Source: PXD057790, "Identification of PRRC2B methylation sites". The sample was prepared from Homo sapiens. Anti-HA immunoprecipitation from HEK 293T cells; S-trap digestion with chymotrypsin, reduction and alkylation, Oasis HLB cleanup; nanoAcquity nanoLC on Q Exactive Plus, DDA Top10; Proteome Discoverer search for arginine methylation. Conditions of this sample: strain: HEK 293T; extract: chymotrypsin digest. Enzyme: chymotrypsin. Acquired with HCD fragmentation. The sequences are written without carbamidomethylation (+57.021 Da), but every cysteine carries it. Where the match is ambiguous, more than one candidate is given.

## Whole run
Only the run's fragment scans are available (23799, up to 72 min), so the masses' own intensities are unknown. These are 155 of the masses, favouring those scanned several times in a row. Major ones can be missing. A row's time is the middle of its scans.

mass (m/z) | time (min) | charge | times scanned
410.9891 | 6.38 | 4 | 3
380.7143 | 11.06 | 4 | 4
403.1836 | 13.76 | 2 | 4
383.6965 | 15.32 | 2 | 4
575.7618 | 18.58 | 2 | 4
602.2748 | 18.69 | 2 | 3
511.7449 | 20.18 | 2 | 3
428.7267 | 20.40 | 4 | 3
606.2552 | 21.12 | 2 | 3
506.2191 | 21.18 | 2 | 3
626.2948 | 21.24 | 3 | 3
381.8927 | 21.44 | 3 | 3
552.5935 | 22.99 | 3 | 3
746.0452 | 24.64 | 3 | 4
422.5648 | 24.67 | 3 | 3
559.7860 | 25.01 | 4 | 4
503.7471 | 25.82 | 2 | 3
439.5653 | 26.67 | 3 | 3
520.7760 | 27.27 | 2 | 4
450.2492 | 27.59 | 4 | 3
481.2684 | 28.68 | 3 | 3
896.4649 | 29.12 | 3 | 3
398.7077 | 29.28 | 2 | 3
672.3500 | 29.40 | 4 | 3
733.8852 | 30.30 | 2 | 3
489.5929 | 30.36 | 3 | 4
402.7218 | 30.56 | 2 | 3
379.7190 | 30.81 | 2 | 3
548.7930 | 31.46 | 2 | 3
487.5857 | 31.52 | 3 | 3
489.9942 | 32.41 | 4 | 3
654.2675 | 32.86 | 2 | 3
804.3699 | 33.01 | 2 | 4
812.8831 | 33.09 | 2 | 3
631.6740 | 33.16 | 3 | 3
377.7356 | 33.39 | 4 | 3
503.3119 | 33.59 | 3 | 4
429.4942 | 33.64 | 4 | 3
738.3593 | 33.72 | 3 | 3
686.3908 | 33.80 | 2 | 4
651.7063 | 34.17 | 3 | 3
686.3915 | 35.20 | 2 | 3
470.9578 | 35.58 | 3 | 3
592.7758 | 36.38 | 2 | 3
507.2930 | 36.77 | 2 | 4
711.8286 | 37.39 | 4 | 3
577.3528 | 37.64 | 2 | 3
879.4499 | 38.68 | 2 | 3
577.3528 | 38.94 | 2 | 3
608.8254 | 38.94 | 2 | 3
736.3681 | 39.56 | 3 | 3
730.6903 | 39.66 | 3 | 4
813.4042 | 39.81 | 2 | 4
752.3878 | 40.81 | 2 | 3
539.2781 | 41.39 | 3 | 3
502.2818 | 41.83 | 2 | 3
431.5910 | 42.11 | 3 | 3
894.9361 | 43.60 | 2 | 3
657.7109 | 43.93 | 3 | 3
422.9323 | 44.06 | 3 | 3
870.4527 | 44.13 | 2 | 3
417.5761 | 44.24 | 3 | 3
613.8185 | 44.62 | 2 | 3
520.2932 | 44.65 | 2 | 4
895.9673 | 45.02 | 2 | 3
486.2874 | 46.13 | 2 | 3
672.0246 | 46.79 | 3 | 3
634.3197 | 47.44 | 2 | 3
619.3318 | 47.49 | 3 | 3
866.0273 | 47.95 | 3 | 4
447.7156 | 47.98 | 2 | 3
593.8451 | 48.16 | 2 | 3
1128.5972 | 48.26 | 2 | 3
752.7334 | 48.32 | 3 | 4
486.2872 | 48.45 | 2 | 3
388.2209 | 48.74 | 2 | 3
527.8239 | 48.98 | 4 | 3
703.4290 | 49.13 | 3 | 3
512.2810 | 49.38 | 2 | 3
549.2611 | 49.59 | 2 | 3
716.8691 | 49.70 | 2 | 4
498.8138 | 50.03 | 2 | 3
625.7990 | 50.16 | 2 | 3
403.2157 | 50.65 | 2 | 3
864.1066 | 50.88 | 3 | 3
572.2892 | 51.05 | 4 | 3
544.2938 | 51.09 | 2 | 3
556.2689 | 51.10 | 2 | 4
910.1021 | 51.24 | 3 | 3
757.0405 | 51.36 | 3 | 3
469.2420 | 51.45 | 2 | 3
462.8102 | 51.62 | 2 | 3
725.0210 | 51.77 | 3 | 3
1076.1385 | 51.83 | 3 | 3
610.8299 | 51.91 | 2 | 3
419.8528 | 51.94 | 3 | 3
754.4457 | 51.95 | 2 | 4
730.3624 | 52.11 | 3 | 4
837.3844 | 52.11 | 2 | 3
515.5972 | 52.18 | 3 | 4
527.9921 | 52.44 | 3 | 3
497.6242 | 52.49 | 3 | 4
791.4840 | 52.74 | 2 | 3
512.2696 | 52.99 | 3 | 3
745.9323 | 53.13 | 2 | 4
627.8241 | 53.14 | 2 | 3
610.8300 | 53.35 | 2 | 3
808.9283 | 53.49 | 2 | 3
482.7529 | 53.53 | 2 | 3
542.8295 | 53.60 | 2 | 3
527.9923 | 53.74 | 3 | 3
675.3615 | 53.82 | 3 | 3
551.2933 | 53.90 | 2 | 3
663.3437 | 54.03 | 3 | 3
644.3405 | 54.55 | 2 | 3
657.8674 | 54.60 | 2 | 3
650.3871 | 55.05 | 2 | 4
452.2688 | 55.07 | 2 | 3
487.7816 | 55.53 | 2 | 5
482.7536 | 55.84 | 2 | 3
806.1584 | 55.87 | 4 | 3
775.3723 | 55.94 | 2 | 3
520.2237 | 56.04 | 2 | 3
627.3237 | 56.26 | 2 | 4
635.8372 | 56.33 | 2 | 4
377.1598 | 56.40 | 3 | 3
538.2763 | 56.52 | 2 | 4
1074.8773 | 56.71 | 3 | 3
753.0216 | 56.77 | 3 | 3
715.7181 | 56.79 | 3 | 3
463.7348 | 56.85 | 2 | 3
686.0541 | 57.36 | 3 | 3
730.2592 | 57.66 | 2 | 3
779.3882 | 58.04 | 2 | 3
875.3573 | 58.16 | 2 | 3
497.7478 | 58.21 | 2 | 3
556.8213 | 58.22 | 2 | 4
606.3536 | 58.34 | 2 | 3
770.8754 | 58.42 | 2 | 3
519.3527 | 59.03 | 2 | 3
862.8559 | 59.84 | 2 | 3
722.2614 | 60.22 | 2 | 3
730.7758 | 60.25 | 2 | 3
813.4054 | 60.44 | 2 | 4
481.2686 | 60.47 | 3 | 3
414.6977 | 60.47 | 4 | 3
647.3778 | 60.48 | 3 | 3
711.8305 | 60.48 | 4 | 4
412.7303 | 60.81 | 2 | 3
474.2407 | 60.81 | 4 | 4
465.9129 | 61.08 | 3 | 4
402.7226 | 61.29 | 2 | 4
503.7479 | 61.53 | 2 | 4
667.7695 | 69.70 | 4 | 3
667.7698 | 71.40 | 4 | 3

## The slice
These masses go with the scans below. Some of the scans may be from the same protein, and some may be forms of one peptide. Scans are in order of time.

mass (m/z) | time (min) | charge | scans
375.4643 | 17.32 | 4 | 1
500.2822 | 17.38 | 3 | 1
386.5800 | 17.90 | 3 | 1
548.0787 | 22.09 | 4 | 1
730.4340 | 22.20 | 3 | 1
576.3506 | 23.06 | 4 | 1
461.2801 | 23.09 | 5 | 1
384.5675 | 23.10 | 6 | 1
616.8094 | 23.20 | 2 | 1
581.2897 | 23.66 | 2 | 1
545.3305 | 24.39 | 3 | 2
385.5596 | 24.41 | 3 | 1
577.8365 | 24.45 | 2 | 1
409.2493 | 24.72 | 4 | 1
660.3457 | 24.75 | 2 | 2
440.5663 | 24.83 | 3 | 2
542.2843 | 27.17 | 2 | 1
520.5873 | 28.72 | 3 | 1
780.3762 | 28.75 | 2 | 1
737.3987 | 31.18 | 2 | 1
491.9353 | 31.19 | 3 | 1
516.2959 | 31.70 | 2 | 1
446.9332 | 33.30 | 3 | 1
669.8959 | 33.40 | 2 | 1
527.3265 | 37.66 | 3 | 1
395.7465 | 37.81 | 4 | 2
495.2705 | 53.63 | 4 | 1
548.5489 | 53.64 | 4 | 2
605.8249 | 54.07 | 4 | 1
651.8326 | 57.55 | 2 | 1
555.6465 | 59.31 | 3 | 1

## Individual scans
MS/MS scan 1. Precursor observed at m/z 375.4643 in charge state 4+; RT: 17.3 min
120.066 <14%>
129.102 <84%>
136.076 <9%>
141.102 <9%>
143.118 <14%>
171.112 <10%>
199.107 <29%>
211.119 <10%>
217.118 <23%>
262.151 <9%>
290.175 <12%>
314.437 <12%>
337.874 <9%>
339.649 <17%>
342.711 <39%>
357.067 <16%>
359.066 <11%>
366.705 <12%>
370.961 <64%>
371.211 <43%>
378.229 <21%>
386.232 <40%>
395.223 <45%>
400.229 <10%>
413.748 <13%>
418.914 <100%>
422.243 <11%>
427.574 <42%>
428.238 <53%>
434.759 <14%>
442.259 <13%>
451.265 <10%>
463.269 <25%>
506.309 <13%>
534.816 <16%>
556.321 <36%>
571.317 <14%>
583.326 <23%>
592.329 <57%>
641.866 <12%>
What it could be:
1. ARAEKKAAGKGDVPT (confidence 99%)
Source protein: Large ribosomal subunit protein eL8 (RPL7A, P62424)
Fragment assignments:
370.961  precursor-H2O++++
592.329  b12++
395.223  b12+++
371.211  precursor-NH3++++
342.711  b6++
556.321  b5
199.107  y2-H2O
217.118  y2
583.326  b12-H2O++
378.229  b7++
534.816  b11++
120.066  y1
413.748  b8++
506.309  b10++
442.259  b9++
641.866  b13++
211.119  b2-NH3
337.874  b10+++

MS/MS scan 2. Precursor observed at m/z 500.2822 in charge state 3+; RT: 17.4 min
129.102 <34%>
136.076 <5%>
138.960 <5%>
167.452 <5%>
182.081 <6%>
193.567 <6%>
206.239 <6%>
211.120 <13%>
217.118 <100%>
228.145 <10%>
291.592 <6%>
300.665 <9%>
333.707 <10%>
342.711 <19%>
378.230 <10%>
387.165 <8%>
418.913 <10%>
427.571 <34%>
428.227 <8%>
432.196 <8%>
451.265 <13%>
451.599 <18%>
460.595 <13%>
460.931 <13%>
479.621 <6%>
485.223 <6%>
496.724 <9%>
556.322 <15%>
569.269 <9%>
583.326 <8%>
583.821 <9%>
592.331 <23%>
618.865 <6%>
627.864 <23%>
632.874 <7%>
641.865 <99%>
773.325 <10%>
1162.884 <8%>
Same neutral mass as scan 1, at another charge and at about the same time. Shared peaks include scan 1's b5, b6++, b7++, b12++, b13++ and y2.
What it could be:
1. ARAEKKAAGKGDVPT (confidence 99%)
Source protein: Large ribosomal subunit protein eL8 (RPL7A, P62424)
Fragment assignments:
217.118  y2
641.865  b13++
592.331  b12++
342.711  b6++
556.322  b5
211.120  b2-NH3
378.230  b7++
228.145  b2
333.707  b6-H2O++
583.821  b12-NH3++
428.227  b4
583.326  b12-H2O++

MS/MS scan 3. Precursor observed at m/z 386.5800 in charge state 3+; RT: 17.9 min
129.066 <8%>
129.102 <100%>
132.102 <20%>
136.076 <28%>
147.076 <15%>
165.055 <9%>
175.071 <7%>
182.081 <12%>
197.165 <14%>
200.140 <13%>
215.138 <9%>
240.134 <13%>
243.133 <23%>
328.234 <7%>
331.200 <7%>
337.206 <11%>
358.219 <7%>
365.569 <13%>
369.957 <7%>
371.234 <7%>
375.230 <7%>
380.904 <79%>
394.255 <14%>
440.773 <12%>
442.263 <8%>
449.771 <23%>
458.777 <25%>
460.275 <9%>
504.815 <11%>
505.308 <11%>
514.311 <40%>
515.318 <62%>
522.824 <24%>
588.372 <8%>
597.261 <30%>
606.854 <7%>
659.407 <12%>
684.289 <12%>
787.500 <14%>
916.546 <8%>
What it could be:
1. KLEKAKAKEL (confidence 99%)
Source protein: Large ribosomal subunit protein eL8 (RPL7A, P62424)
Fragment assignments:
380.904  precursor-NH3+++
515.318  y9++
458.777  y8++
449.771  y8-H2O++
243.133  y2-H2O
132.102  y1
394.255  y7++
787.500  y7
200.140  int. KA
659.407  y6
505.308  b9-NH3++
504.815  b9-H2O++
460.275  y4
916.546  y8
442.263  y4-H2O
588.372  y5
328.234  int. KAK

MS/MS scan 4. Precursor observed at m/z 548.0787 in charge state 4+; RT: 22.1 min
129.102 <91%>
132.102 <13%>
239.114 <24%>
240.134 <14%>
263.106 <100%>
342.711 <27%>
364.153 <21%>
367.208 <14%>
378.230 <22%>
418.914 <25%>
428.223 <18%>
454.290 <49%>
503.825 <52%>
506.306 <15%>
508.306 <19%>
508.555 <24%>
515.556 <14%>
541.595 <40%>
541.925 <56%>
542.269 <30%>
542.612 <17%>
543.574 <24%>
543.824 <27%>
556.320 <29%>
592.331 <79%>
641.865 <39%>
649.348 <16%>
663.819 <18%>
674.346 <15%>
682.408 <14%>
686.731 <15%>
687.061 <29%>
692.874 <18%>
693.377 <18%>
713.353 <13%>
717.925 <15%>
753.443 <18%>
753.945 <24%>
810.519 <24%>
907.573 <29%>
Relative to scan 1, this peptide measures about 690.46 Da heavier. Shared peaks include scan 1's b5, b6++, b7++, b10++, b12++ and b13++. Moved by the same mass: scan 1's y1 to 810.519 (y7 here), y2 to 907.573 (y8 here).
What it could be:
1. ARAEKKAAGKGDVPTKRPPVL (confidence 99%)
Source protein: Large ribosomal subunit protein eL8 (RPL7A, P62424)
Fragment assignments:
592.331  b12++
503.825  y9++
454.290  y8++
641.865  b13++
907.573  y8
556.320  b5
687.061  b20+++ iso1
342.711  b6++
543.824  precursor-NH3++++
543.574  precursor-H2O++++
810.519  y7
753.945  y15++ iso1
378.230  b7++
753.443  y15++
428.223  b4
717.925  y14++
686.731  b20+++
506.306  b10++
682.408  y13++
132.102  y1

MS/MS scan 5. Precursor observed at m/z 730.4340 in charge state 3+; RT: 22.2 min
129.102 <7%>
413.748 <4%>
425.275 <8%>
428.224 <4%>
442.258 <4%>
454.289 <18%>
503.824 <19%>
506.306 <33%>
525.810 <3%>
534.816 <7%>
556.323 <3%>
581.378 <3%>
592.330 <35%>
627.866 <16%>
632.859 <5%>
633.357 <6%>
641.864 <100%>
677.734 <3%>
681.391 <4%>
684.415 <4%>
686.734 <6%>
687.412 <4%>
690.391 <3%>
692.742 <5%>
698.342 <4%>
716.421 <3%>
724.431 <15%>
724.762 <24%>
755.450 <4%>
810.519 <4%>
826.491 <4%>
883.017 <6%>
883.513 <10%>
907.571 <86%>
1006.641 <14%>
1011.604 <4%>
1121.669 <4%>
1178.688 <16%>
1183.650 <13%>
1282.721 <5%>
Same neutral mass as scan 4, in a different charge state and at about the same time. The peaks in common include scan 4's b5, b10++, b12++, b13++, y7, y8, y8++ and y9++.
What it could be:
1. ARAEKKAAGKGDVPTKRPPVL (confidence 99%)
Source protein: Large ribosomal subunit protein eL8 (RPL7A, P62424)
Fragment assignments:
641.864  b13++
907.571  y8
592.330  b12++
506.306  b10++
724.762  precursor-NH3+++
503.824  y9++
454.289  y8++
1178.688  y11
724.431  precursor-H2O+++
1006.641  y9
1183.650  b12
883.513  b9
425.275  y4
534.816  b11++
883.017  b17++
633.357  b13-NH3++
632.859  b13-H2O++
1282.721  b13
826.491  b8
1121.669  y10
413.748  b8++
810.519  y7
428.224  b4
681.391  b14-H2O++
1011.604  b10
684.415  b6
442.258  b9++
755.450  b7
690.391  b14++
556.323  b5
581.378  y5
525.810  b11-H2O++

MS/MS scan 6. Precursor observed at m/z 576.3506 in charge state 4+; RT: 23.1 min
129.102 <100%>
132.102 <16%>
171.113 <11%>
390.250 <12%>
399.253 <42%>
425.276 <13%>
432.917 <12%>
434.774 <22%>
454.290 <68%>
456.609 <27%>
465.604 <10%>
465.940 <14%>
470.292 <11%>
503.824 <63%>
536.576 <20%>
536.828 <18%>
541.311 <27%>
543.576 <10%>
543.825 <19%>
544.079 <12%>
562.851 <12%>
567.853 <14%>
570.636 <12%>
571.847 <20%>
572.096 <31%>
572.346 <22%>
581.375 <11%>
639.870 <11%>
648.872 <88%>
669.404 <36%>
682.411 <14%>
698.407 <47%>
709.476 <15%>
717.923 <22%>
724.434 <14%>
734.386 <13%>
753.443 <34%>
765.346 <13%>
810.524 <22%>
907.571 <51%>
Against scan 4, the neutral mass is about 113.09 Da heavier. Recurring here: scan 4's y1, y7, y8, y8++, y9++, y13++, y14++ and y15++. Moved by the same mass, divided by the ion's charge: that scan's b4 to 541.311 (b5 here), b5 to 669.404 (b6 here), b6++ to 399.253 (b7++ here), b7++ to 434.774 (b8++ here), b10++ to 562.851 (b11++ here).
What it could be:
1. LARAEKKAAGKGDVPTKRPPVL (confidence 99%)
Source protein: Large ribosomal subunit protein eL8 (RPL7A, P62424)
Fragment assignments:
648.872  b13++
454.290  y8++
503.824  y9++
907.571  y8
698.407  b14++
399.253  b7++
669.404  b6
753.443  y15++
572.096  precursor-NH3++++
541.311  b5
717.923  y14++
572.346  precursor-NH3++++ iso1
434.774  b8++
810.524  y7
571.847  precursor-H2O++++
132.102  y1
709.476  y6
465.940  b14+++
724.434  b21+++
682.411  y13++
425.276  y4
562.851  b11++
390.250  b7-H2O++
432.917  b13+++
470.292  b9++
639.870  b13-H2O++
581.375  y5

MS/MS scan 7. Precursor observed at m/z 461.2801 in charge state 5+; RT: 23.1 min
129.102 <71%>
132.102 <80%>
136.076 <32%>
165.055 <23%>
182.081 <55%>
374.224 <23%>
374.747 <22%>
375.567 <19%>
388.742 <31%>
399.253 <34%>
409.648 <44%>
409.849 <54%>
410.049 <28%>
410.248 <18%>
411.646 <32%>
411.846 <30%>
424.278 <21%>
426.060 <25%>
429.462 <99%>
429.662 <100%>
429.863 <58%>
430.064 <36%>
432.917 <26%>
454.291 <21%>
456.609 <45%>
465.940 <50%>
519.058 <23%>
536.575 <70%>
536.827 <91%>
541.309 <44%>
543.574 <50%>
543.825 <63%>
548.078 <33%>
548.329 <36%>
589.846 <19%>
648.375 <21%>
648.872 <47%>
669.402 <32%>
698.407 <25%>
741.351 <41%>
Same neutral mass as scan 6, in a different charge state and at about the same time. The peaks in common include scan 6's b6, b7++, b13++, b13+++, b14++, b14+++, y1 and y8++.
What it could be:
1. LARAEKKAAGKGDVPTKRPPVL (confidence 90%)
Source protein: Large ribosomal subunit protein eL8 (RPL7A, P62424)
Fragment assignments:
132.102  y1
465.940  b14+++
648.872  b13++
541.309  b5
399.253  b7++
669.402  b6
432.917  b13+++
698.407  b14++
454.291  y8++
589.846  y11++
375.567  b11+++

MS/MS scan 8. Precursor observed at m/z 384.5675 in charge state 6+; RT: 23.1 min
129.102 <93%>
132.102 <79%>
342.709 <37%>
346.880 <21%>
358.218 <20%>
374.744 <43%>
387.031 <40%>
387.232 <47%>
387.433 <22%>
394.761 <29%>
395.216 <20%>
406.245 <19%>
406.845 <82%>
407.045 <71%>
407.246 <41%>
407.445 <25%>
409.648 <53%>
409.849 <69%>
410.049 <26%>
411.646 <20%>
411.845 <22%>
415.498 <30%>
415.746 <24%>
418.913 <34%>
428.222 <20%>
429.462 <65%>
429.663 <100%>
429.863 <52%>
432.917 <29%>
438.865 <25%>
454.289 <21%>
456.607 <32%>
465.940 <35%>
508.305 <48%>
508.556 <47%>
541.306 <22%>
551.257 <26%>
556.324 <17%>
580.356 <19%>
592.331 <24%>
Same neutral mass as scan 7, in a different charge state and at about the same time. Shared peaks include scan 7's b5, b13+++, b14+++, y1 and y8++.
What it could be:
1. LARAEKKAAGKGDVPTKRPPVL (confidence 60%)
Source protein: Large ribosomal subunit protein eL8 (RPL7A, P62424), if the peptide is right
Fragment assignments:
132.102  y1
465.940  b14+++
432.917  b13+++
541.306  b5
454.289  y8++

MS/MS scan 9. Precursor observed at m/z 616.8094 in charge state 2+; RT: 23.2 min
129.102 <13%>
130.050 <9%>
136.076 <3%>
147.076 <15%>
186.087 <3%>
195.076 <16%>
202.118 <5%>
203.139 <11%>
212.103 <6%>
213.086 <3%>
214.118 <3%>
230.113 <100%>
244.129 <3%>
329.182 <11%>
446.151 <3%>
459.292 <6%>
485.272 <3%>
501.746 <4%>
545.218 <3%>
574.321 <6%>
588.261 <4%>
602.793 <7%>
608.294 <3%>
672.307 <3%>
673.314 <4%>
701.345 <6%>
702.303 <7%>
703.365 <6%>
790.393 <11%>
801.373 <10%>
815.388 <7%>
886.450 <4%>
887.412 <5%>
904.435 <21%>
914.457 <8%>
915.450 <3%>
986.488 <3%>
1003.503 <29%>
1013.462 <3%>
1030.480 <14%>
What it could be:
1. TQVNSEDKGALA (confidence 99%)
Source protein: Large ribosomal subunit protein eL8 (RPL7A, P62424)
Fragment assignments:
230.113  b2
1003.503  y10
904.435  y9
1030.480  b10
329.182  b3
790.393  y8
203.139  y2
703.365  y7
212.103  b2-H2O
574.321  y6
459.292  y5
202.118  a2
887.412  y9-NH3
213.086  b2-NH3
446.151  int. NSED
244.129  int. DK
1013.462  b10-NH3
608.294  precursor-NH3++
214.118  int. VN

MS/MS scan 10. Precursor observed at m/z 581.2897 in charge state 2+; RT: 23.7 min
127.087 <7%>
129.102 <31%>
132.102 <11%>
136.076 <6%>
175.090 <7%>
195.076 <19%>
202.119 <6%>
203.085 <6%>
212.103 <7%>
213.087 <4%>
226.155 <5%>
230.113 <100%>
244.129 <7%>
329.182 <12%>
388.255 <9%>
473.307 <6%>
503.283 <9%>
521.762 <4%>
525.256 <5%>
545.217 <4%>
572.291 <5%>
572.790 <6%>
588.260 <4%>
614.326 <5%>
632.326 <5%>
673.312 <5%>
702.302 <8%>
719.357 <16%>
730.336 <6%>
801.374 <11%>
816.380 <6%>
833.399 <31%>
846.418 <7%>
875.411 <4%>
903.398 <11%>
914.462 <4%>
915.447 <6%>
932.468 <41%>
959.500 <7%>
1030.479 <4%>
Relative to scan 9, the neutral mass is about 71.04 Da lighter. Shared peaks include scan 9's b2, b3 and b10. Shifted by that mass: that scan's y2 to 132.102 (y1 here), y5 to 388.255 (y4 here), y6 to 503.283 (y5 here), y7 to 632.326 (y6 here), y8 to 719.357 (y7 here).
What it could be:
1. TQVNSEDKGAL (confidence 99%)
Source protein: Large ribosomal subunit protein eL8 (RPL7A, P62424)
Fragment assignments:
230.113  b2
932.468  y9
833.399  y8
719.357  y7
329.182  b3
132.102  y1
503.283  y5
388.255  y4
212.103  b2-H2O
244.129  int. DK
572.790  precursor-H2O++ iso1
202.119  a2
915.447  y9-NH3
816.380  y8-NH3
572.291  precursor-H2O++
632.326  y6
213.087  b2-NH3
1030.479  b10
521.762  y10-H2O++
914.462  y9-H2O

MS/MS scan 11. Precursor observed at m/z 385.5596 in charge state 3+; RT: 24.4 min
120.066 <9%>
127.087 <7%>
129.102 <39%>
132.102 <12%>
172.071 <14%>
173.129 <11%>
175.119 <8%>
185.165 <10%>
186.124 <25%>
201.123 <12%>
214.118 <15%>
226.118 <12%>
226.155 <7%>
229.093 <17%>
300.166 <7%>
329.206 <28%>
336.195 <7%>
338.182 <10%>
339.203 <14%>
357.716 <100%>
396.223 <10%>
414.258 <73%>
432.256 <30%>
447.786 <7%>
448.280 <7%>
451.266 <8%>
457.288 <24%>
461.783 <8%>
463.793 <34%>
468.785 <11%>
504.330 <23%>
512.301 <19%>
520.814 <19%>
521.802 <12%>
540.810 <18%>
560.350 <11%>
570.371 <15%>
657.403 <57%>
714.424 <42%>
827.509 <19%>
What it could be:
1. GGNVLGPKSVAR (confidence 99%)
Source protein: Large ribosomal subunit protein eL8 (RPL7A, P62424)
Fragment assignments:
357.716  y7++
414.258  y8++
657.403  y6
714.424  y7
463.793  y9++
432.256  y4
329.206  y6++
186.124  int. NV-CO
512.301  y10-NH3++
520.814  y10++
827.509  y8
540.810  y11-NH3++
229.093  b3
214.118  int. NV
172.071  int. GN
560.350  y5
175.119  y1
226.155  int. PK

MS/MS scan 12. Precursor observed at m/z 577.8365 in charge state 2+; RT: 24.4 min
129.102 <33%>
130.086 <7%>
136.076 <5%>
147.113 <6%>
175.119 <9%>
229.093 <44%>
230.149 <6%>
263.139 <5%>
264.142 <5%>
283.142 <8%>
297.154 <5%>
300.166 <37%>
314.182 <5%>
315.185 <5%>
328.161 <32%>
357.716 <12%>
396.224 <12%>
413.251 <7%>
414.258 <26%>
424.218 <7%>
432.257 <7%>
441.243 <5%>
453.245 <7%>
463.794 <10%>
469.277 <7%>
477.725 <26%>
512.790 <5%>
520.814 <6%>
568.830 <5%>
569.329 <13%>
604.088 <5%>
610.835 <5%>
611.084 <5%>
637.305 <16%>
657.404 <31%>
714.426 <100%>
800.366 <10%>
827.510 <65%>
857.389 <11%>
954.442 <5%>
The same neutral mass as scan 11, in a different charge state and at about the same time. Shared peaks include that scan's y4, y6, y7, y7++, y8, y8++, y9++ and y10++.
What it could be:
1. GGNVLGPKSVAR (confidence 99%)
Source protein: Large ribosomal subunit protein eL8 (RPL7A, P62424)
Fragment assignments:
714.426  y7
827.510  y8
229.093  b3
300.166  a4
328.161  b4
657.404  y6
414.258  y8++
357.716  y7++
463.794  y9++
175.119  y1
424.218  b5-NH3
432.257  y4
413.251  a5
520.814  y10++
441.243  b5
568.830  precursor-H2O++

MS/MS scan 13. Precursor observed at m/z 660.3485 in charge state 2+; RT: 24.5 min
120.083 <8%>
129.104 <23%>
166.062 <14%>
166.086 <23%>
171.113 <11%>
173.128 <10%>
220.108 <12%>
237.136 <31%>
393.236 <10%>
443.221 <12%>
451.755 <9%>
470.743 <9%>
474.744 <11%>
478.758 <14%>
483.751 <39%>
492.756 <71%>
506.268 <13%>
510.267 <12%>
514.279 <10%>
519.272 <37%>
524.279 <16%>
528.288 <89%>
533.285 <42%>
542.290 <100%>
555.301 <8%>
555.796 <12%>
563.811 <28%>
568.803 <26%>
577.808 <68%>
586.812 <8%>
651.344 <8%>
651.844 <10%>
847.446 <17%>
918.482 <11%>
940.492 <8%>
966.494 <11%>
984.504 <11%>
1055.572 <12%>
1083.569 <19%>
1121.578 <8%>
What it could be:
1. VHRKTCTTVAF (confidence 99%)
Source protein: Large ribosomal subunit protein eL8 (RPL7A, P62424)
Fragment assignments:
542.290  b9++
492.756  b8++
577.808  b10++
533.285  b9-H2O++
483.751  b8-H2O++
237.136  b2
568.803  b10-H2O++
166.086  y1
1083.569  b9
1055.572  a9
171.113  int. VA
966.494  b8-H2O
984.504  b8
651.844  precursor-H2O++ iso1
393.236  b3
120.083  F immonium
651.344  precursor-H2O++

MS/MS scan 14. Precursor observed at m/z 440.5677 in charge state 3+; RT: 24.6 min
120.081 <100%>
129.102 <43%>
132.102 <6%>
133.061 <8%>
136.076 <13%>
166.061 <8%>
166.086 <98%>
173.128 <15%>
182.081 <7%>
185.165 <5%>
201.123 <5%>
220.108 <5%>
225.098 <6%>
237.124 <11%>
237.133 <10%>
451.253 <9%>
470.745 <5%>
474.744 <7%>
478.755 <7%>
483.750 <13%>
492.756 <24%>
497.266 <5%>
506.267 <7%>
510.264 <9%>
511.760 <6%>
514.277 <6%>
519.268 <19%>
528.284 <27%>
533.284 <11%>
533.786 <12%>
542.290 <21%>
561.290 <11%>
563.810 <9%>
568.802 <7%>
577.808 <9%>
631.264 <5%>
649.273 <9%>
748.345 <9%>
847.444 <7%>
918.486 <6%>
The same neutral mass as scan 13, in a different charge state and at about the same time. The peaks in common include scan 13's b2, b8++, b9++, b10++ and y1.
What it could be:
1. VHRKTCTTVAF (confidence 90%)
Source protein: Large ribosomal subunit protein eL8 (RPL7A, P62424)
Fragment assignments:
120.081  F immonium
166.086  y1
492.756  b8++
542.290  b9++
173.128  int. TV-CO
483.750  b8-H2O++
533.786  b9-H2O++ iso1
533.284  b9-H2O++
237.124  y2
237.133  b2
577.808  b10++
568.802  b10-H2O++
201.123  int. TV

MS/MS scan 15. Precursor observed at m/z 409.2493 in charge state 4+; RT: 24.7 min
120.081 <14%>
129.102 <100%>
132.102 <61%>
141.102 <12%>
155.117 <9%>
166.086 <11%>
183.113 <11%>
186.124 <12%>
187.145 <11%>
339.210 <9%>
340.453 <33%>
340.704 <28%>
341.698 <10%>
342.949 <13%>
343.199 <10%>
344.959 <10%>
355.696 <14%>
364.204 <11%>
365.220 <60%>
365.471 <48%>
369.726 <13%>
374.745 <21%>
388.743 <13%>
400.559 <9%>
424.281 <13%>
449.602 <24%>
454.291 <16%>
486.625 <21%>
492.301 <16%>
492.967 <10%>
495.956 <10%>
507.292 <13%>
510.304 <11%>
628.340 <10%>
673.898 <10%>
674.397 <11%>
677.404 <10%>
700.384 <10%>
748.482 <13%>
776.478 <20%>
Relative to scan 5, this peptide measures about 555.31 Da lighter. Shared peaks include that scan's y8++. Moved by the same mass, divided by the ion's charge: scan 5's b12 to 628.340 (b7 here), b13++ to 364.204 (b8++ here).
What it could be:
1. KAAGKGDVPTKRPPVL (confidence 60%)
Source protein: Large ribosomal subunit protein eL8 (RPL7A, P62424), if the peptide is right
Fragment assignments:
132.102  y1
454.291  y8++
355.696  b8-NH3++
364.204  b8++
674.397  y13-NH3++ iso1
183.113  b2-NH3
628.340  b7
673.898  y13-NH3++

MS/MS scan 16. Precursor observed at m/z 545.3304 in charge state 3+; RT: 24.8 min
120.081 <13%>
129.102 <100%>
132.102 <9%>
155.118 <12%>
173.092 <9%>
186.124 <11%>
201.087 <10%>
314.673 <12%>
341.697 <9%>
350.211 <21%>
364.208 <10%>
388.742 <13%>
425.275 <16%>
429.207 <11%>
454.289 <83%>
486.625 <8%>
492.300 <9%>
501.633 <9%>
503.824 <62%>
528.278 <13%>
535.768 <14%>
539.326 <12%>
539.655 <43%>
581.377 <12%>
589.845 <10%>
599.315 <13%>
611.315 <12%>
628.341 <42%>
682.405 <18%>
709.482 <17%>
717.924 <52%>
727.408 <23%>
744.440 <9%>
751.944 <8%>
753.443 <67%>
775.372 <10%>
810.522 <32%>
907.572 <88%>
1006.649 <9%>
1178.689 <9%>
Relative to scan 5, the neutral mass is about 555.31 Da lighter. The peaks in common include scan 5's y4, y5, y7, y8, y8++, y9, y9++ and y11. Shifted by that mass, divided by the ion's charge: scan 5's b12 to 628.341 (b7 here), b12++ to 314.673 (b7++ here), b13 to 727.408 (b8 here), b13++ to 364.208 (b8++ here).
What it could be:
1. KAAGKGDVPTKRPPVL (confidence 99%)
Source protein: Large ribosomal subunit protein eL8 (RPL7A, P62424)
Fragment assignments:
907.572  y8
454.289  y8++
753.443  y15++
503.824  y9++
717.924  y14++
539.655  precursor-NH3+++
628.341  b7
810.522  y7
727.408  b8
682.405  y13++
425.275  y4
611.315  b7-NH3
581.377  y5
314.673  b7++
539.326  precursor-H2O+++
186.124  int. GK
364.208  b8++
589.845  y11++
1178.689  y11
132.102  y1
1006.649  y9
744.440  y15-H2O++
751.944  b15++

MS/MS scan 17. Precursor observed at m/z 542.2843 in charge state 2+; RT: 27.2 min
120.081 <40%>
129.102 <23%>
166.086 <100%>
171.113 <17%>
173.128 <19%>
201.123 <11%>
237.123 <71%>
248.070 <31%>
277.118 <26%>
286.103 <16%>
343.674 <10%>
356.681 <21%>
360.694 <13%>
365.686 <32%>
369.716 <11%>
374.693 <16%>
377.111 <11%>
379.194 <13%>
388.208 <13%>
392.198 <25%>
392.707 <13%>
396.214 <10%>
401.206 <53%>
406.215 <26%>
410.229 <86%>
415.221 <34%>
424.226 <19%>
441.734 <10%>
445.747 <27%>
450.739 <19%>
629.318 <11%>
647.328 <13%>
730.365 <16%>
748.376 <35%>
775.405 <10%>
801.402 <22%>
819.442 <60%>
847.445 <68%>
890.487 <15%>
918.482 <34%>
Relative to scan 14, the neutral mass is about 236.13 Da lighter. The peaks in common include that scan's y1 and y2. Moved by the same mass, divided by the ion's charge: scan 14's b8++ to 374.693 (b6++ here), b9++ to 424.226 (b7++ here).
What it could be:
1. RKTCTTVAF (confidence 99%)
Source protein: Large ribosomal subunit protein eL8 (RPL7A, P62424)
Fragment assignments:
166.086  y1
237.123  y2
847.445  b7
120.081  F immonium
748.376  b6
918.482  b8
415.221  b7-H2O++
365.686  b6-H2O++
424.226  b7++
173.128  int. TV-CO
450.739  b8-H2O++
171.113  int. VA
374.693  b6++
730.365  b6-H2O
890.487  a8
647.328  b5
201.123  int. TV
629.318  b5-H2O

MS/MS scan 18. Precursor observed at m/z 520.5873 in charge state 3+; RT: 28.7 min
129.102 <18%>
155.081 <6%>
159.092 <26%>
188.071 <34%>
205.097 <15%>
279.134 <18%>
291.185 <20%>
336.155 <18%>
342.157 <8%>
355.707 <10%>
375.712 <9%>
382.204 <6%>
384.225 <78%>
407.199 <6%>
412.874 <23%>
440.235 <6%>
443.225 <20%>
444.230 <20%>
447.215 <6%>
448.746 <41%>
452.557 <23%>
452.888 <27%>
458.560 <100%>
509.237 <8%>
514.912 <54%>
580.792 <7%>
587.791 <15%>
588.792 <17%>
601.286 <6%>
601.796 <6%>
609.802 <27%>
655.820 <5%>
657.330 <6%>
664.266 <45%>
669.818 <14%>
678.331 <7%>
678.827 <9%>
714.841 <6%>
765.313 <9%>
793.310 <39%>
What it could be:
1. NDRYDEIRRHW (confidence 99%)
Source protein: Large ribosomal subunit protein eL8 (RPL7A, P62424)
Fragment assignments:
384.225  y5++
514.912  precursor-NH3+++
664.266  b5
448.746  y6++
793.310  b6
609.802  b9++
159.092  W immonium
444.230  y9+++
205.097  y1
587.791  y8++
669.818  b10-NH3++
375.712  y5-NH3++
678.827  b10++ iso1
765.313  a6
342.157  y2
678.331  b10++
601.286  b9-NH3++
714.841  y10-NH3++
440.235  y6-NH3++
657.330  y9-NH3++

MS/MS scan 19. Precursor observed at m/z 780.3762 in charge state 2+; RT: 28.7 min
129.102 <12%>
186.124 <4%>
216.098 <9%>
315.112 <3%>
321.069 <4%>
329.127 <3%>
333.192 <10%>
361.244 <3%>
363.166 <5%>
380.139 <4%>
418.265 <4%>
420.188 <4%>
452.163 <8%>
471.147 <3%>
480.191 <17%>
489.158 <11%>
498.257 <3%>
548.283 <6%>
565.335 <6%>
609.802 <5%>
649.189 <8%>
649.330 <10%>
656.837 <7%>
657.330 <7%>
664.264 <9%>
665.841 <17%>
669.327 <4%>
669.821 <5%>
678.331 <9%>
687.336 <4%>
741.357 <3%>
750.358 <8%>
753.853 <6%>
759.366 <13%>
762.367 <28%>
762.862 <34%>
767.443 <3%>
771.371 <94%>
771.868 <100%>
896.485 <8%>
The same neutral mass as scan 18, at another charge and at about the same time. Shared peaks include scan 18's b5, b9++ and b10++.
What it could be:
1. NDRYDEIRRHW (confidence 99%)
Source protein: Large ribosomal subunit protein eL8 (RPL7A, P62424)
Fragment assignments:
771.868  precursor-NH3++
771.371  precursor-H2O++
665.841  y9++
678.331  b10++
664.264  b5
896.485  y6
657.330  y9-NH3++
656.837  y9-H2O++
669.821  b10-NH3++
609.802  b9++
669.327  b10-H2O++
767.443  y5
498.257  y3

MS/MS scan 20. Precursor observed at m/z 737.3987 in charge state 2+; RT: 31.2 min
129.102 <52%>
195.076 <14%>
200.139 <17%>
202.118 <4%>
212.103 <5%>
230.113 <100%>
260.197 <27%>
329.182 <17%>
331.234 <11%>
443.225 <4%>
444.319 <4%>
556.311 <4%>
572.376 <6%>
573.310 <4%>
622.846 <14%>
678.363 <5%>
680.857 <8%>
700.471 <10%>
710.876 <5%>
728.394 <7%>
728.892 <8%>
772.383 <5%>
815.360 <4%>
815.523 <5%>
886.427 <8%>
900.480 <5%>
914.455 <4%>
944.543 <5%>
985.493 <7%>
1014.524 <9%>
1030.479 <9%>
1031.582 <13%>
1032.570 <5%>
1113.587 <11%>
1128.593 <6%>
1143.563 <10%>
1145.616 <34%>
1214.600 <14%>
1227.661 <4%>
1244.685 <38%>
Compared with scan 9, the neutral mass is about 241.18 Da heavier. Recurring here: scan 9's b2, b3 and b10. Moved by the same mass: scan 9's y2 to 444.319 (y4 here), y5 to 700.471 (y7 here), y7 to 944.543 (y9 here), y8 to 1031.582 (y10 here), y9 to 1145.616 (y11 here).
What it could be:
1. TQVNSEDKGALAKL (confidence 99%)
Source protein: Large ribosomal subunit protein eL8 (RPL7A, P62424)
Fragment assignments:
230.113  b2
1244.685  y12
1145.616  y11
260.197  y2
329.182  b3
200.139  int. AK
1214.600  b12
622.846  y12++
1031.582  y10
331.234  y3
700.471  y7
1143.563  b11
1030.479  b10
728.892  precursor-NH3++
728.394  precursor-H2O++
572.376  y6
1128.593  y11-NH3
944.543  y9
212.103  b2-H2O
678.363  y13-NH3++
202.118  a2
573.310  y11++
1227.661  y12-NH3
443.225  b4
444.319  y4

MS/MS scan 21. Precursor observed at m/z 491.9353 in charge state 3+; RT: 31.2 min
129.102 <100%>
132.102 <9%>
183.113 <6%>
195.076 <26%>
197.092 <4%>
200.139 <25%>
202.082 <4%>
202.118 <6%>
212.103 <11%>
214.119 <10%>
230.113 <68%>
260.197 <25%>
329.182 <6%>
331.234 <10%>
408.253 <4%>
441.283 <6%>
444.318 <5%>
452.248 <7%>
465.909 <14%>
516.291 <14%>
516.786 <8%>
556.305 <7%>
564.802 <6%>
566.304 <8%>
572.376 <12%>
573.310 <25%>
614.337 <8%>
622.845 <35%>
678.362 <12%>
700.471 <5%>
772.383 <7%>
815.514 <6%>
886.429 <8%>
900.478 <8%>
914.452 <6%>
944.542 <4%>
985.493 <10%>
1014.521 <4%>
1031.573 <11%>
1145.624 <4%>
The same neutral mass as scan 20, at another charge and at about the same time. Shared peaks include that scan's y4, y6, y7, y9, y10, y11, y11++ and y12++.
What it could be:
1. TQVNSEDKGALAKL (confidence 99%)
Source protein: Large ribosomal subunit protein eL8 (RPL7A, P62424)
Fragment assignments:
230.113  b2
622.845  y12++
260.197  y2
573.310  y11++
200.139  int. AK
516.291  y10++
678.362  y13-NH3++
572.376  y6
1031.573  y10
212.103  b2-H2O
214.119  int. VN
331.234  y3
132.102  y1
614.337  y12-NH3++
329.182  b3
564.802  y11-NH3++
202.118  a2
444.318  y4
700.471  y7
408.253  y8++
944.542  y9
202.082  int. NS
1145.624  y11

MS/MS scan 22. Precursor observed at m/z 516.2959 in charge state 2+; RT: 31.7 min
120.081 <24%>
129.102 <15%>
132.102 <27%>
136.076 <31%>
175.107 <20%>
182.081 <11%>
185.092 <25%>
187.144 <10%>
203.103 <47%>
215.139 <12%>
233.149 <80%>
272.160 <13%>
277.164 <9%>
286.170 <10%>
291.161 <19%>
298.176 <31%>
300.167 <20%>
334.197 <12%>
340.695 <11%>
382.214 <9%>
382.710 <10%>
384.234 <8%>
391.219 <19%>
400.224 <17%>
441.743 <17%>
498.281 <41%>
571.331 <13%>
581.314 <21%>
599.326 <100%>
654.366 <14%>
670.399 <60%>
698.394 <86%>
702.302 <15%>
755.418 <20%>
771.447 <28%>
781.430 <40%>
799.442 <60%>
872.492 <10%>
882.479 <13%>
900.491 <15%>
What it could be:
1. RAGVNTVTTL (confidence 98%)
Source protein: Large ribosomal subunit protein eL8 (RPL7A, P62424)
Fragment assignments:
599.326  b6
698.394  b7
233.149  y2
799.442  b8
670.399  a7
203.103  int. TT
498.281  b5
781.430  b8-H2O
771.447  a8
132.102  y1
185.092  int. TT-H2O
581.314  b6-H2O
175.107  int. TT-CO
300.167  b6++
391.219  b8-H2O++
291.161  b6-H2O++
400.224  b8++
441.743  b9-H2O++
900.491  b9
571.331  a6
882.479  b9-H2O
215.139  y2-H2O
334.197  y3
340.695  b7-H2O++
872.492  a9
384.234  b4

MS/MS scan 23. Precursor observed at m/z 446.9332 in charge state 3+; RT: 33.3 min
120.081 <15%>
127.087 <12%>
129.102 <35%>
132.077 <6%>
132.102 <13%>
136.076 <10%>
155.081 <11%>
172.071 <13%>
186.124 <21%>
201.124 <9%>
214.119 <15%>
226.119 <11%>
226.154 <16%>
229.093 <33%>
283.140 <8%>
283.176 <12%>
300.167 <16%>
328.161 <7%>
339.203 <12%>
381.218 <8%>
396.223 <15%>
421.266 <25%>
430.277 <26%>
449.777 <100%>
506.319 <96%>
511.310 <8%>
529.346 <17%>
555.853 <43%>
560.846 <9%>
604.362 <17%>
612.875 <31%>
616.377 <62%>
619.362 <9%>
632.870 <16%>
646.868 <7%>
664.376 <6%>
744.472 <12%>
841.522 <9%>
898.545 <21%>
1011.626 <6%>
Compared with scan 12, this peptide measures about 184.12 Da heavier. The peaks in common include scan 12's b3 and b4. Moved by the same mass, divided by the ion's charge: scan 12's y4 to 616.377 (y6 here), y6 to 841.522 (y8 here), y7 to 898.545 (y9 here), y7++ to 449.777 (y9++ here), y8 to 1011.626 (y10 here).
What it could be:
1. GGNVLGPKSVARIA (confidence 99%)
Source protein: Large ribosomal subunit protein eL8 (RPL7A, P62424)
Fragment assignments:
449.777  y9++
506.319  y10++
616.377  y6
555.853  y11++
229.093  b3
612.875  y12++
430.277  y4
421.266  y8++
898.545  y9
186.124  int. NV-CO
529.346  y5
604.362  y12-NH3++
300.167  a4
632.870  y13-NH3++
226.154  int. PK
214.119  int. NV
172.071  int. GN
127.087  int. GP-CO
744.472  y7
283.176  int. GPK
155.081  int. GP
841.522  y8
328.161  b4
1011.626  y10

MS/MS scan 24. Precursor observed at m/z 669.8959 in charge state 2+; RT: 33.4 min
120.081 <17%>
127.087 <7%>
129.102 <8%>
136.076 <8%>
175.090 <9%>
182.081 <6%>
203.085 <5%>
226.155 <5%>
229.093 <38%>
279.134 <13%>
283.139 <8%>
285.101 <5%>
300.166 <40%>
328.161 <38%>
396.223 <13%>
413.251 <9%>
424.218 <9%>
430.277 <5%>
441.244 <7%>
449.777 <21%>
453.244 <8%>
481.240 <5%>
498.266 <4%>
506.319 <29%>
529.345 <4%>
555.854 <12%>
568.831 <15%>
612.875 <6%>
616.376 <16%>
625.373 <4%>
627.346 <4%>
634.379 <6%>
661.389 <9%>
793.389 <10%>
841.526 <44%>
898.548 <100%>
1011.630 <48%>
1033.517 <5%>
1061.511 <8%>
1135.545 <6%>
Same neutral mass as scan 23, at another charge and at about the same time. Recurring here: scan 23's y6, y8, y9, y9++, y10, y10++, y11++ and y12++.
What it could be:
1. GGNVLGPKSVARIA (confidence 99%)
Source protein: Large ribosomal subunit protein eL8 (RPL7A, P62424)
Fragment assignments:
898.548  y9
1011.630  y10
841.526  y8
300.166  a4
229.093  b3
328.161  b4
506.319  y10++
449.777  y9++
616.376  y6
568.831  b12++
555.854  y11++
424.218  b5-NH3
413.251  y4-NH3
661.389  precursor-NH3++
441.244  b5
612.875  y12++
430.277  y4
226.155  int. PK
481.240  b6-NH3
529.345  y5
625.373  b13++
498.266  b6

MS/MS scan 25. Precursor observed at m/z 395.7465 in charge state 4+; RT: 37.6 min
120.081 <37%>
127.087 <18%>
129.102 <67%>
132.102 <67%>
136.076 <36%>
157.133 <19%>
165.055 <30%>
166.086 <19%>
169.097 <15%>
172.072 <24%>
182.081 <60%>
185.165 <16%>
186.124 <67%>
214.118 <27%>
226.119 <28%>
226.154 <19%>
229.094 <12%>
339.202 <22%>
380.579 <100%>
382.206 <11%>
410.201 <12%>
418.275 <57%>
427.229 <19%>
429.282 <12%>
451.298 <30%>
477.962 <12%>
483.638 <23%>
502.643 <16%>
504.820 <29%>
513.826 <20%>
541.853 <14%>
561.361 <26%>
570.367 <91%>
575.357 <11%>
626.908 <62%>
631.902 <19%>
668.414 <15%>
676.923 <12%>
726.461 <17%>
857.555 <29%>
Against scan 23, the neutral mass is about 241.18 Da heavier. The peaks in common include scan 23's b3. Shifted by that mass, divided by the ion's charge: that scan's y6 to 857.555 (y8 here), y8++ to 541.853 (y10++ here), y9++ to 570.367 (y11++ here), y10++ to 626.908 (y12++ here).
What it could be:
1. GGNVLGPKSVARIAKL (confidence 90%)
Source protein: Large ribosomal subunit protein eL8 (RPL7A, P62424)
Fragment assignments:
380.579  y11+++
570.367  y11++
186.124  int. NV-CO
132.102  y1
626.908  y12++
418.275  y12+++
451.298  y13+++
857.555  y8
214.118  int. NV
561.361  y11-H2O++
172.072  int. GN
226.154  int. PK
541.853  y10++
229.094  b3
429.282  y8++

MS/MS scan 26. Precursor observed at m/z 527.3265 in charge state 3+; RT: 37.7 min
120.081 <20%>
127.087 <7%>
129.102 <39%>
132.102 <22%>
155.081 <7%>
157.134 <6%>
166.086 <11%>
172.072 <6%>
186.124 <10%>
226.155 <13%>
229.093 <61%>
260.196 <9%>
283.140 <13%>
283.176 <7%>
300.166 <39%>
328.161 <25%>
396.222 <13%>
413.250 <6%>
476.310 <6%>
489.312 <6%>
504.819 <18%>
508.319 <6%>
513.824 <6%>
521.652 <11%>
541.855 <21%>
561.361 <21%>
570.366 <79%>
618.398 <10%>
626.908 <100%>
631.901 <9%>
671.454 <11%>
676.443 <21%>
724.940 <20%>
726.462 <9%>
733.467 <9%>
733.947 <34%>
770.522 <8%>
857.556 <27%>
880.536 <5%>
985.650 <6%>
The same neutral mass as scan 25, at another charge and at about the same time. Recurring here: scan 25's b3, y1, y8, y10++, y11++ and y12++.
What it could be:
1. GGNVLGPKSVARIAKL (confidence 99%)
Source protein: Large ribosomal subunit protein eL8 (RPL7A, P62424)
Fragment assignments:
626.908  y12++
570.366  y11++
229.093  b3
300.166  a4
857.556  y8
328.161  b4
132.102  y1
561.361  y11-H2O++
676.443  y13++
541.855  y10++
724.940  b15++
226.155  int. PK
521.652  precursor-NH3+++
671.454  y6
618.398  y12-NH3++
733.467  y14++
260.196  y2
770.522  y7
127.087  int. GP-CO
155.081  int. GP
283.176  int. GPK
508.319  y15+++
489.312  y14+++
172.072  int. GN
985.650  y9

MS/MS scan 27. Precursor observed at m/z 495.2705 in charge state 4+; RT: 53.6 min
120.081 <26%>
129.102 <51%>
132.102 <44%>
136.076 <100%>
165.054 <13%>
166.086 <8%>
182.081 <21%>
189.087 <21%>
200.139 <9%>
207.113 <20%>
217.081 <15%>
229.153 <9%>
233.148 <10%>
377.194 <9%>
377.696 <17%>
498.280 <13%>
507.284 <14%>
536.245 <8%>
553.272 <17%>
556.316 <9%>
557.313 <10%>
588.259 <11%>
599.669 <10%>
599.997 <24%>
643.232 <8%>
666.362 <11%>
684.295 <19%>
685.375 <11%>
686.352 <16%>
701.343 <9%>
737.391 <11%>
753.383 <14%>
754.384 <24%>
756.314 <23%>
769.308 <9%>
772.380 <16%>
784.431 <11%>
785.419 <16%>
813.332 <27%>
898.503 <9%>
What it could be:
1. SEDKGALAKLVEAIRTNY (confidence 99%)
Source protein: Large ribosomal subunit protein eL8 (RPL7A, P62424)
Fragment assignments:
136.076  Y immonium
182.081  y1
189.087  a2
553.272  y4
772.380  b8
217.081  b2
507.284  b10++
498.280  b10-H2O++
737.391  y6
666.362  y5
588.259  b6
599.669  b17+++
200.139  int. AK
701.343  b7
536.245  y4-NH3

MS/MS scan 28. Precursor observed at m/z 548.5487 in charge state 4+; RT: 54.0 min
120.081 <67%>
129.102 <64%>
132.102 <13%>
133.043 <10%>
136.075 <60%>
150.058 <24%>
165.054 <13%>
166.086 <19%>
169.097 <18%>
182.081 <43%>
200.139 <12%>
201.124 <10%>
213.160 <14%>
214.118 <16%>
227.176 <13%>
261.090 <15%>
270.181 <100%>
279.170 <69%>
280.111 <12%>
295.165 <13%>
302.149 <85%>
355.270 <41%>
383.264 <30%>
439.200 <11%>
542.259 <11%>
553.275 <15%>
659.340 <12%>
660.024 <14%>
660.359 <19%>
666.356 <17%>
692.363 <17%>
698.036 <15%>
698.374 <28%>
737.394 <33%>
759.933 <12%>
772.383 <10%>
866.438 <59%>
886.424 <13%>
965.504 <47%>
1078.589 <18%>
Relative to scan 27, the neutral mass is about 213.11 Da heavier. Shared peaks include that scan's y1, y4, y5 and y6.
What it could be:
1. VNSEDKGALAKLVEAIRTNY (confidence 99%)
Source protein: Large ribosomal subunit protein eL8 (RPL7A, P62424)
Fragment assignments:
136.075  Y immonium
866.438  y7
965.504  y8
182.081  y1
737.394  y6
698.374  y19+++ iso1
660.359  y18+++ iso1
1078.589  y9
666.356  y5
214.118  b2
698.036  y19+++
553.275  y4
660.024  y18+++
759.933  y14++

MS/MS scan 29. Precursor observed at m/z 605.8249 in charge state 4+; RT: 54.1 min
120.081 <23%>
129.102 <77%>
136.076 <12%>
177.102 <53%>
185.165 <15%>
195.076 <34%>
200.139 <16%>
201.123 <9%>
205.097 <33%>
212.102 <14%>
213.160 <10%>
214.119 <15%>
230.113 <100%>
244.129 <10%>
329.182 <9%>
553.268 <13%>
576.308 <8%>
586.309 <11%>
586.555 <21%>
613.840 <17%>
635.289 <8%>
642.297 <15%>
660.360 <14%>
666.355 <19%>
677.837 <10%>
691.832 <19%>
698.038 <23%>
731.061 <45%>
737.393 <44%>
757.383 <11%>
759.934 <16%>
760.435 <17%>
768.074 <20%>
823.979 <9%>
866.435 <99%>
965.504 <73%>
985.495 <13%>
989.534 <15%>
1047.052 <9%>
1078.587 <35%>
Against scan 28, the neutral mass is about 229.10 Da heavier. Recurring here: that scan's y4, y5, y6, y7, y8, y9, y14++ and y19+++.
What it could be:
1. TQVNSEDKGALAKLVEAIRTNY (confidence 99%)
Source protein: Large ribosomal subunit protein eL8 (RPL7A, P62424)
Fragment assignments:
230.113  b2
866.435  y7
965.504  y8
731.061  y20+++
737.393  y6
1078.587  y9
698.038  y19+++
666.355  y5
760.435  y14++ iso1
200.139  int. AK
759.934  y14++
185.165  int. LV-CO
214.119  int. VN
989.534  y18++
212.102  b2-H2O
553.268  y4
136.076  Y immonium
244.129  int. DK
213.160  int. LV
823.979  y15++
329.182  b3

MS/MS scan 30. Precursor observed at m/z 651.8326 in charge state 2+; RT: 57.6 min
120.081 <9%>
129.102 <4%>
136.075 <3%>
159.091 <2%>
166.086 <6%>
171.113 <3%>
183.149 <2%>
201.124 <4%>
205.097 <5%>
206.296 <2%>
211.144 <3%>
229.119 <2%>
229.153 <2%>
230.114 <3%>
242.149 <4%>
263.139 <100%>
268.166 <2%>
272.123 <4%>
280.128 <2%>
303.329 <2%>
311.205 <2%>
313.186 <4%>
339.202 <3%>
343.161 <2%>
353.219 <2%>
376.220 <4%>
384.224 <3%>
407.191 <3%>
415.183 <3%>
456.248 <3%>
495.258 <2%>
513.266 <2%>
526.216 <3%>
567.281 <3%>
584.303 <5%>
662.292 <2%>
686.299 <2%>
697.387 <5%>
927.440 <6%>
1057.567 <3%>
What it could be:
1. LQAAEAIDDIPF (confidence 99%)
Source protein: Protein disulfide-isomerase (P4HB, P07237)
Fragment assignments:
263.139  y2
120.081  F immonium
166.086  y1
927.440  b9
697.387  b7
584.303  b6
272.123  int. AAE
376.220  y3
242.149  b2
201.124  int. ID-CO
313.186  b3
384.224  b4
211.144  int. IP
415.183  int. AIDD
567.281  b6-NH3
495.258  b5-H2O
513.266  b5
343.161  int. AAEA
183.149  int. IP-CO
229.119  int. ID

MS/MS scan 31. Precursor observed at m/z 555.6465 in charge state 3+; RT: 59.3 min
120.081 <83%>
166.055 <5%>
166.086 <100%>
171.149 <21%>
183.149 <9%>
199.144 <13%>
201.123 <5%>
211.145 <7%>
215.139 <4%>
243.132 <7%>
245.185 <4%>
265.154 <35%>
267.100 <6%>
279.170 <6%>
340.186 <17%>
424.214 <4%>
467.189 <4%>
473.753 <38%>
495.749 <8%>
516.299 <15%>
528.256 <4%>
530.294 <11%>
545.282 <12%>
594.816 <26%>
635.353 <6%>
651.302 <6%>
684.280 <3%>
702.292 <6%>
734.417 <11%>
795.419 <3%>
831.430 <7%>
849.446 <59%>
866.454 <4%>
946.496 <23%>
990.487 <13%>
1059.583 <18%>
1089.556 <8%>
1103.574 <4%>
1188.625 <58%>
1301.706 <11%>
What it could be:
1. VVIAHDVDPIELVVF (confidence 99%)
Source protein: Large ribosomal subunit protein eL8 (RPL7A, P62424)
Fragment assignments:
166.086  y1
120.081  F immonium
849.446  b8
1188.625  b11
473.753  b9++
265.154  y2
594.816  b11++
946.496  b9
171.149  a2
1059.583  b10
340.186  int. PIE
199.144  b2
1301.706  b12
734.417  b7
530.294  b10++
183.149  int. PI-CO
211.145  int. PI
243.132  int. IE
831.430  b8-H2O
635.353  b6
467.189  int. HDVD
215.139  int. IE-CO

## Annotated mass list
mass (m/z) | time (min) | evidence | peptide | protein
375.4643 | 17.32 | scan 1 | ARAEKKAAGKGDVPT | RPL7A
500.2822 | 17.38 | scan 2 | ARAEKKAAGKGDVPT | RPL7A
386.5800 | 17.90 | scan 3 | KLEKAKAKEL | RPL7A
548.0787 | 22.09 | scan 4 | ARAEKKAAGKGDVPTKRPPVL | RPL7A
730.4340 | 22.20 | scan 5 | ARAEKKAAGKGDVPTKRPPVL | RPL7A
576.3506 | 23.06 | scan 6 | LARAEKKAAGKGDVPTKRPPVL | RPL7A
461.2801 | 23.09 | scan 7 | LARAEKKAAGKGDVPTKRPPVL | RPL7A
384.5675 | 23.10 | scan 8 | LARAEKKAAGKGDVPTKRPPVL (uncertain) | RPL7A, if the peptide is right
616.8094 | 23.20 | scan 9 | TQVNSEDKGALA | RPL7A
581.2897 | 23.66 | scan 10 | TQVNSEDKGAL | RPL7A
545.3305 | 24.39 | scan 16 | KAAGKGDVPTKRPPVL | RPL7A
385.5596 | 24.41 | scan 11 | GGNVLGPKSVAR | RPL7A
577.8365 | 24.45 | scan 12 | GGNVLGPKSVAR | RPL7A
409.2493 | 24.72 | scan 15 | KAAGKGDVPTKRPPVL (uncertain) | RPL7A, if the peptide is right
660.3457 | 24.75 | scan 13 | VHRKTCTTVAF | RPL7A
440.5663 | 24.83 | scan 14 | VHRKTCTTVAF | RPL7A
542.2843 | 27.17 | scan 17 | RKTCTTVAF | RPL7A
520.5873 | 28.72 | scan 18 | NDRYDEIRRHW | RPL7A
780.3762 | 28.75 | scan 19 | NDRYDEIRRHW | RPL7A
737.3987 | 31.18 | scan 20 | TQVNSEDKGALAKL | RPL7A
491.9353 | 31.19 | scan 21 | TQVNSEDKGALAKL | RPL7A
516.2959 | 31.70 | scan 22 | RAGVNTVTTL | RPL7A
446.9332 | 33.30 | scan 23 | GGNVLGPKSVARIA | RPL7A
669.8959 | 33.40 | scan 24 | GGNVLGPKSVARIA | RPL7A
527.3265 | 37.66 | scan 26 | GGNVLGPKSVARIAKL | RPL7A
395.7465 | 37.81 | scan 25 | GGNVLGPKSVARIAKL | RPL7A
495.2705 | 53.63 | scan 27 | SEDKGALAKLVEAIRTNY | RPL7A
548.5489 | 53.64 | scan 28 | VNSEDKGALAKLVEAIRTNY | RPL7A
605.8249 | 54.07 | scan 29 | TQVNSEDKGALAKLVEAIRTNY | RPL7A
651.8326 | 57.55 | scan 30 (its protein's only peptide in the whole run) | LQAAEAIDDIPF | P4HB (rests on one peptide)
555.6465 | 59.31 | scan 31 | VVIAHDVDPIELVVF | RPL7A

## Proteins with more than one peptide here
- Scans 1, 2, 3, 4, 5, 6, 7, 9, 10, 11, 12, 13, 14, 16, 17, 18, 19, 20, 21, 22, 23, 24, 25, 26, 27, 28, 29 and 31: 19 peptides of Large ribosomal subunit protein eL8 (RPL7A, P62424). These scans cover residues 115-146, 155-169 and 194-261 of its 266 residues. Scans 8 and 15 may belong here too.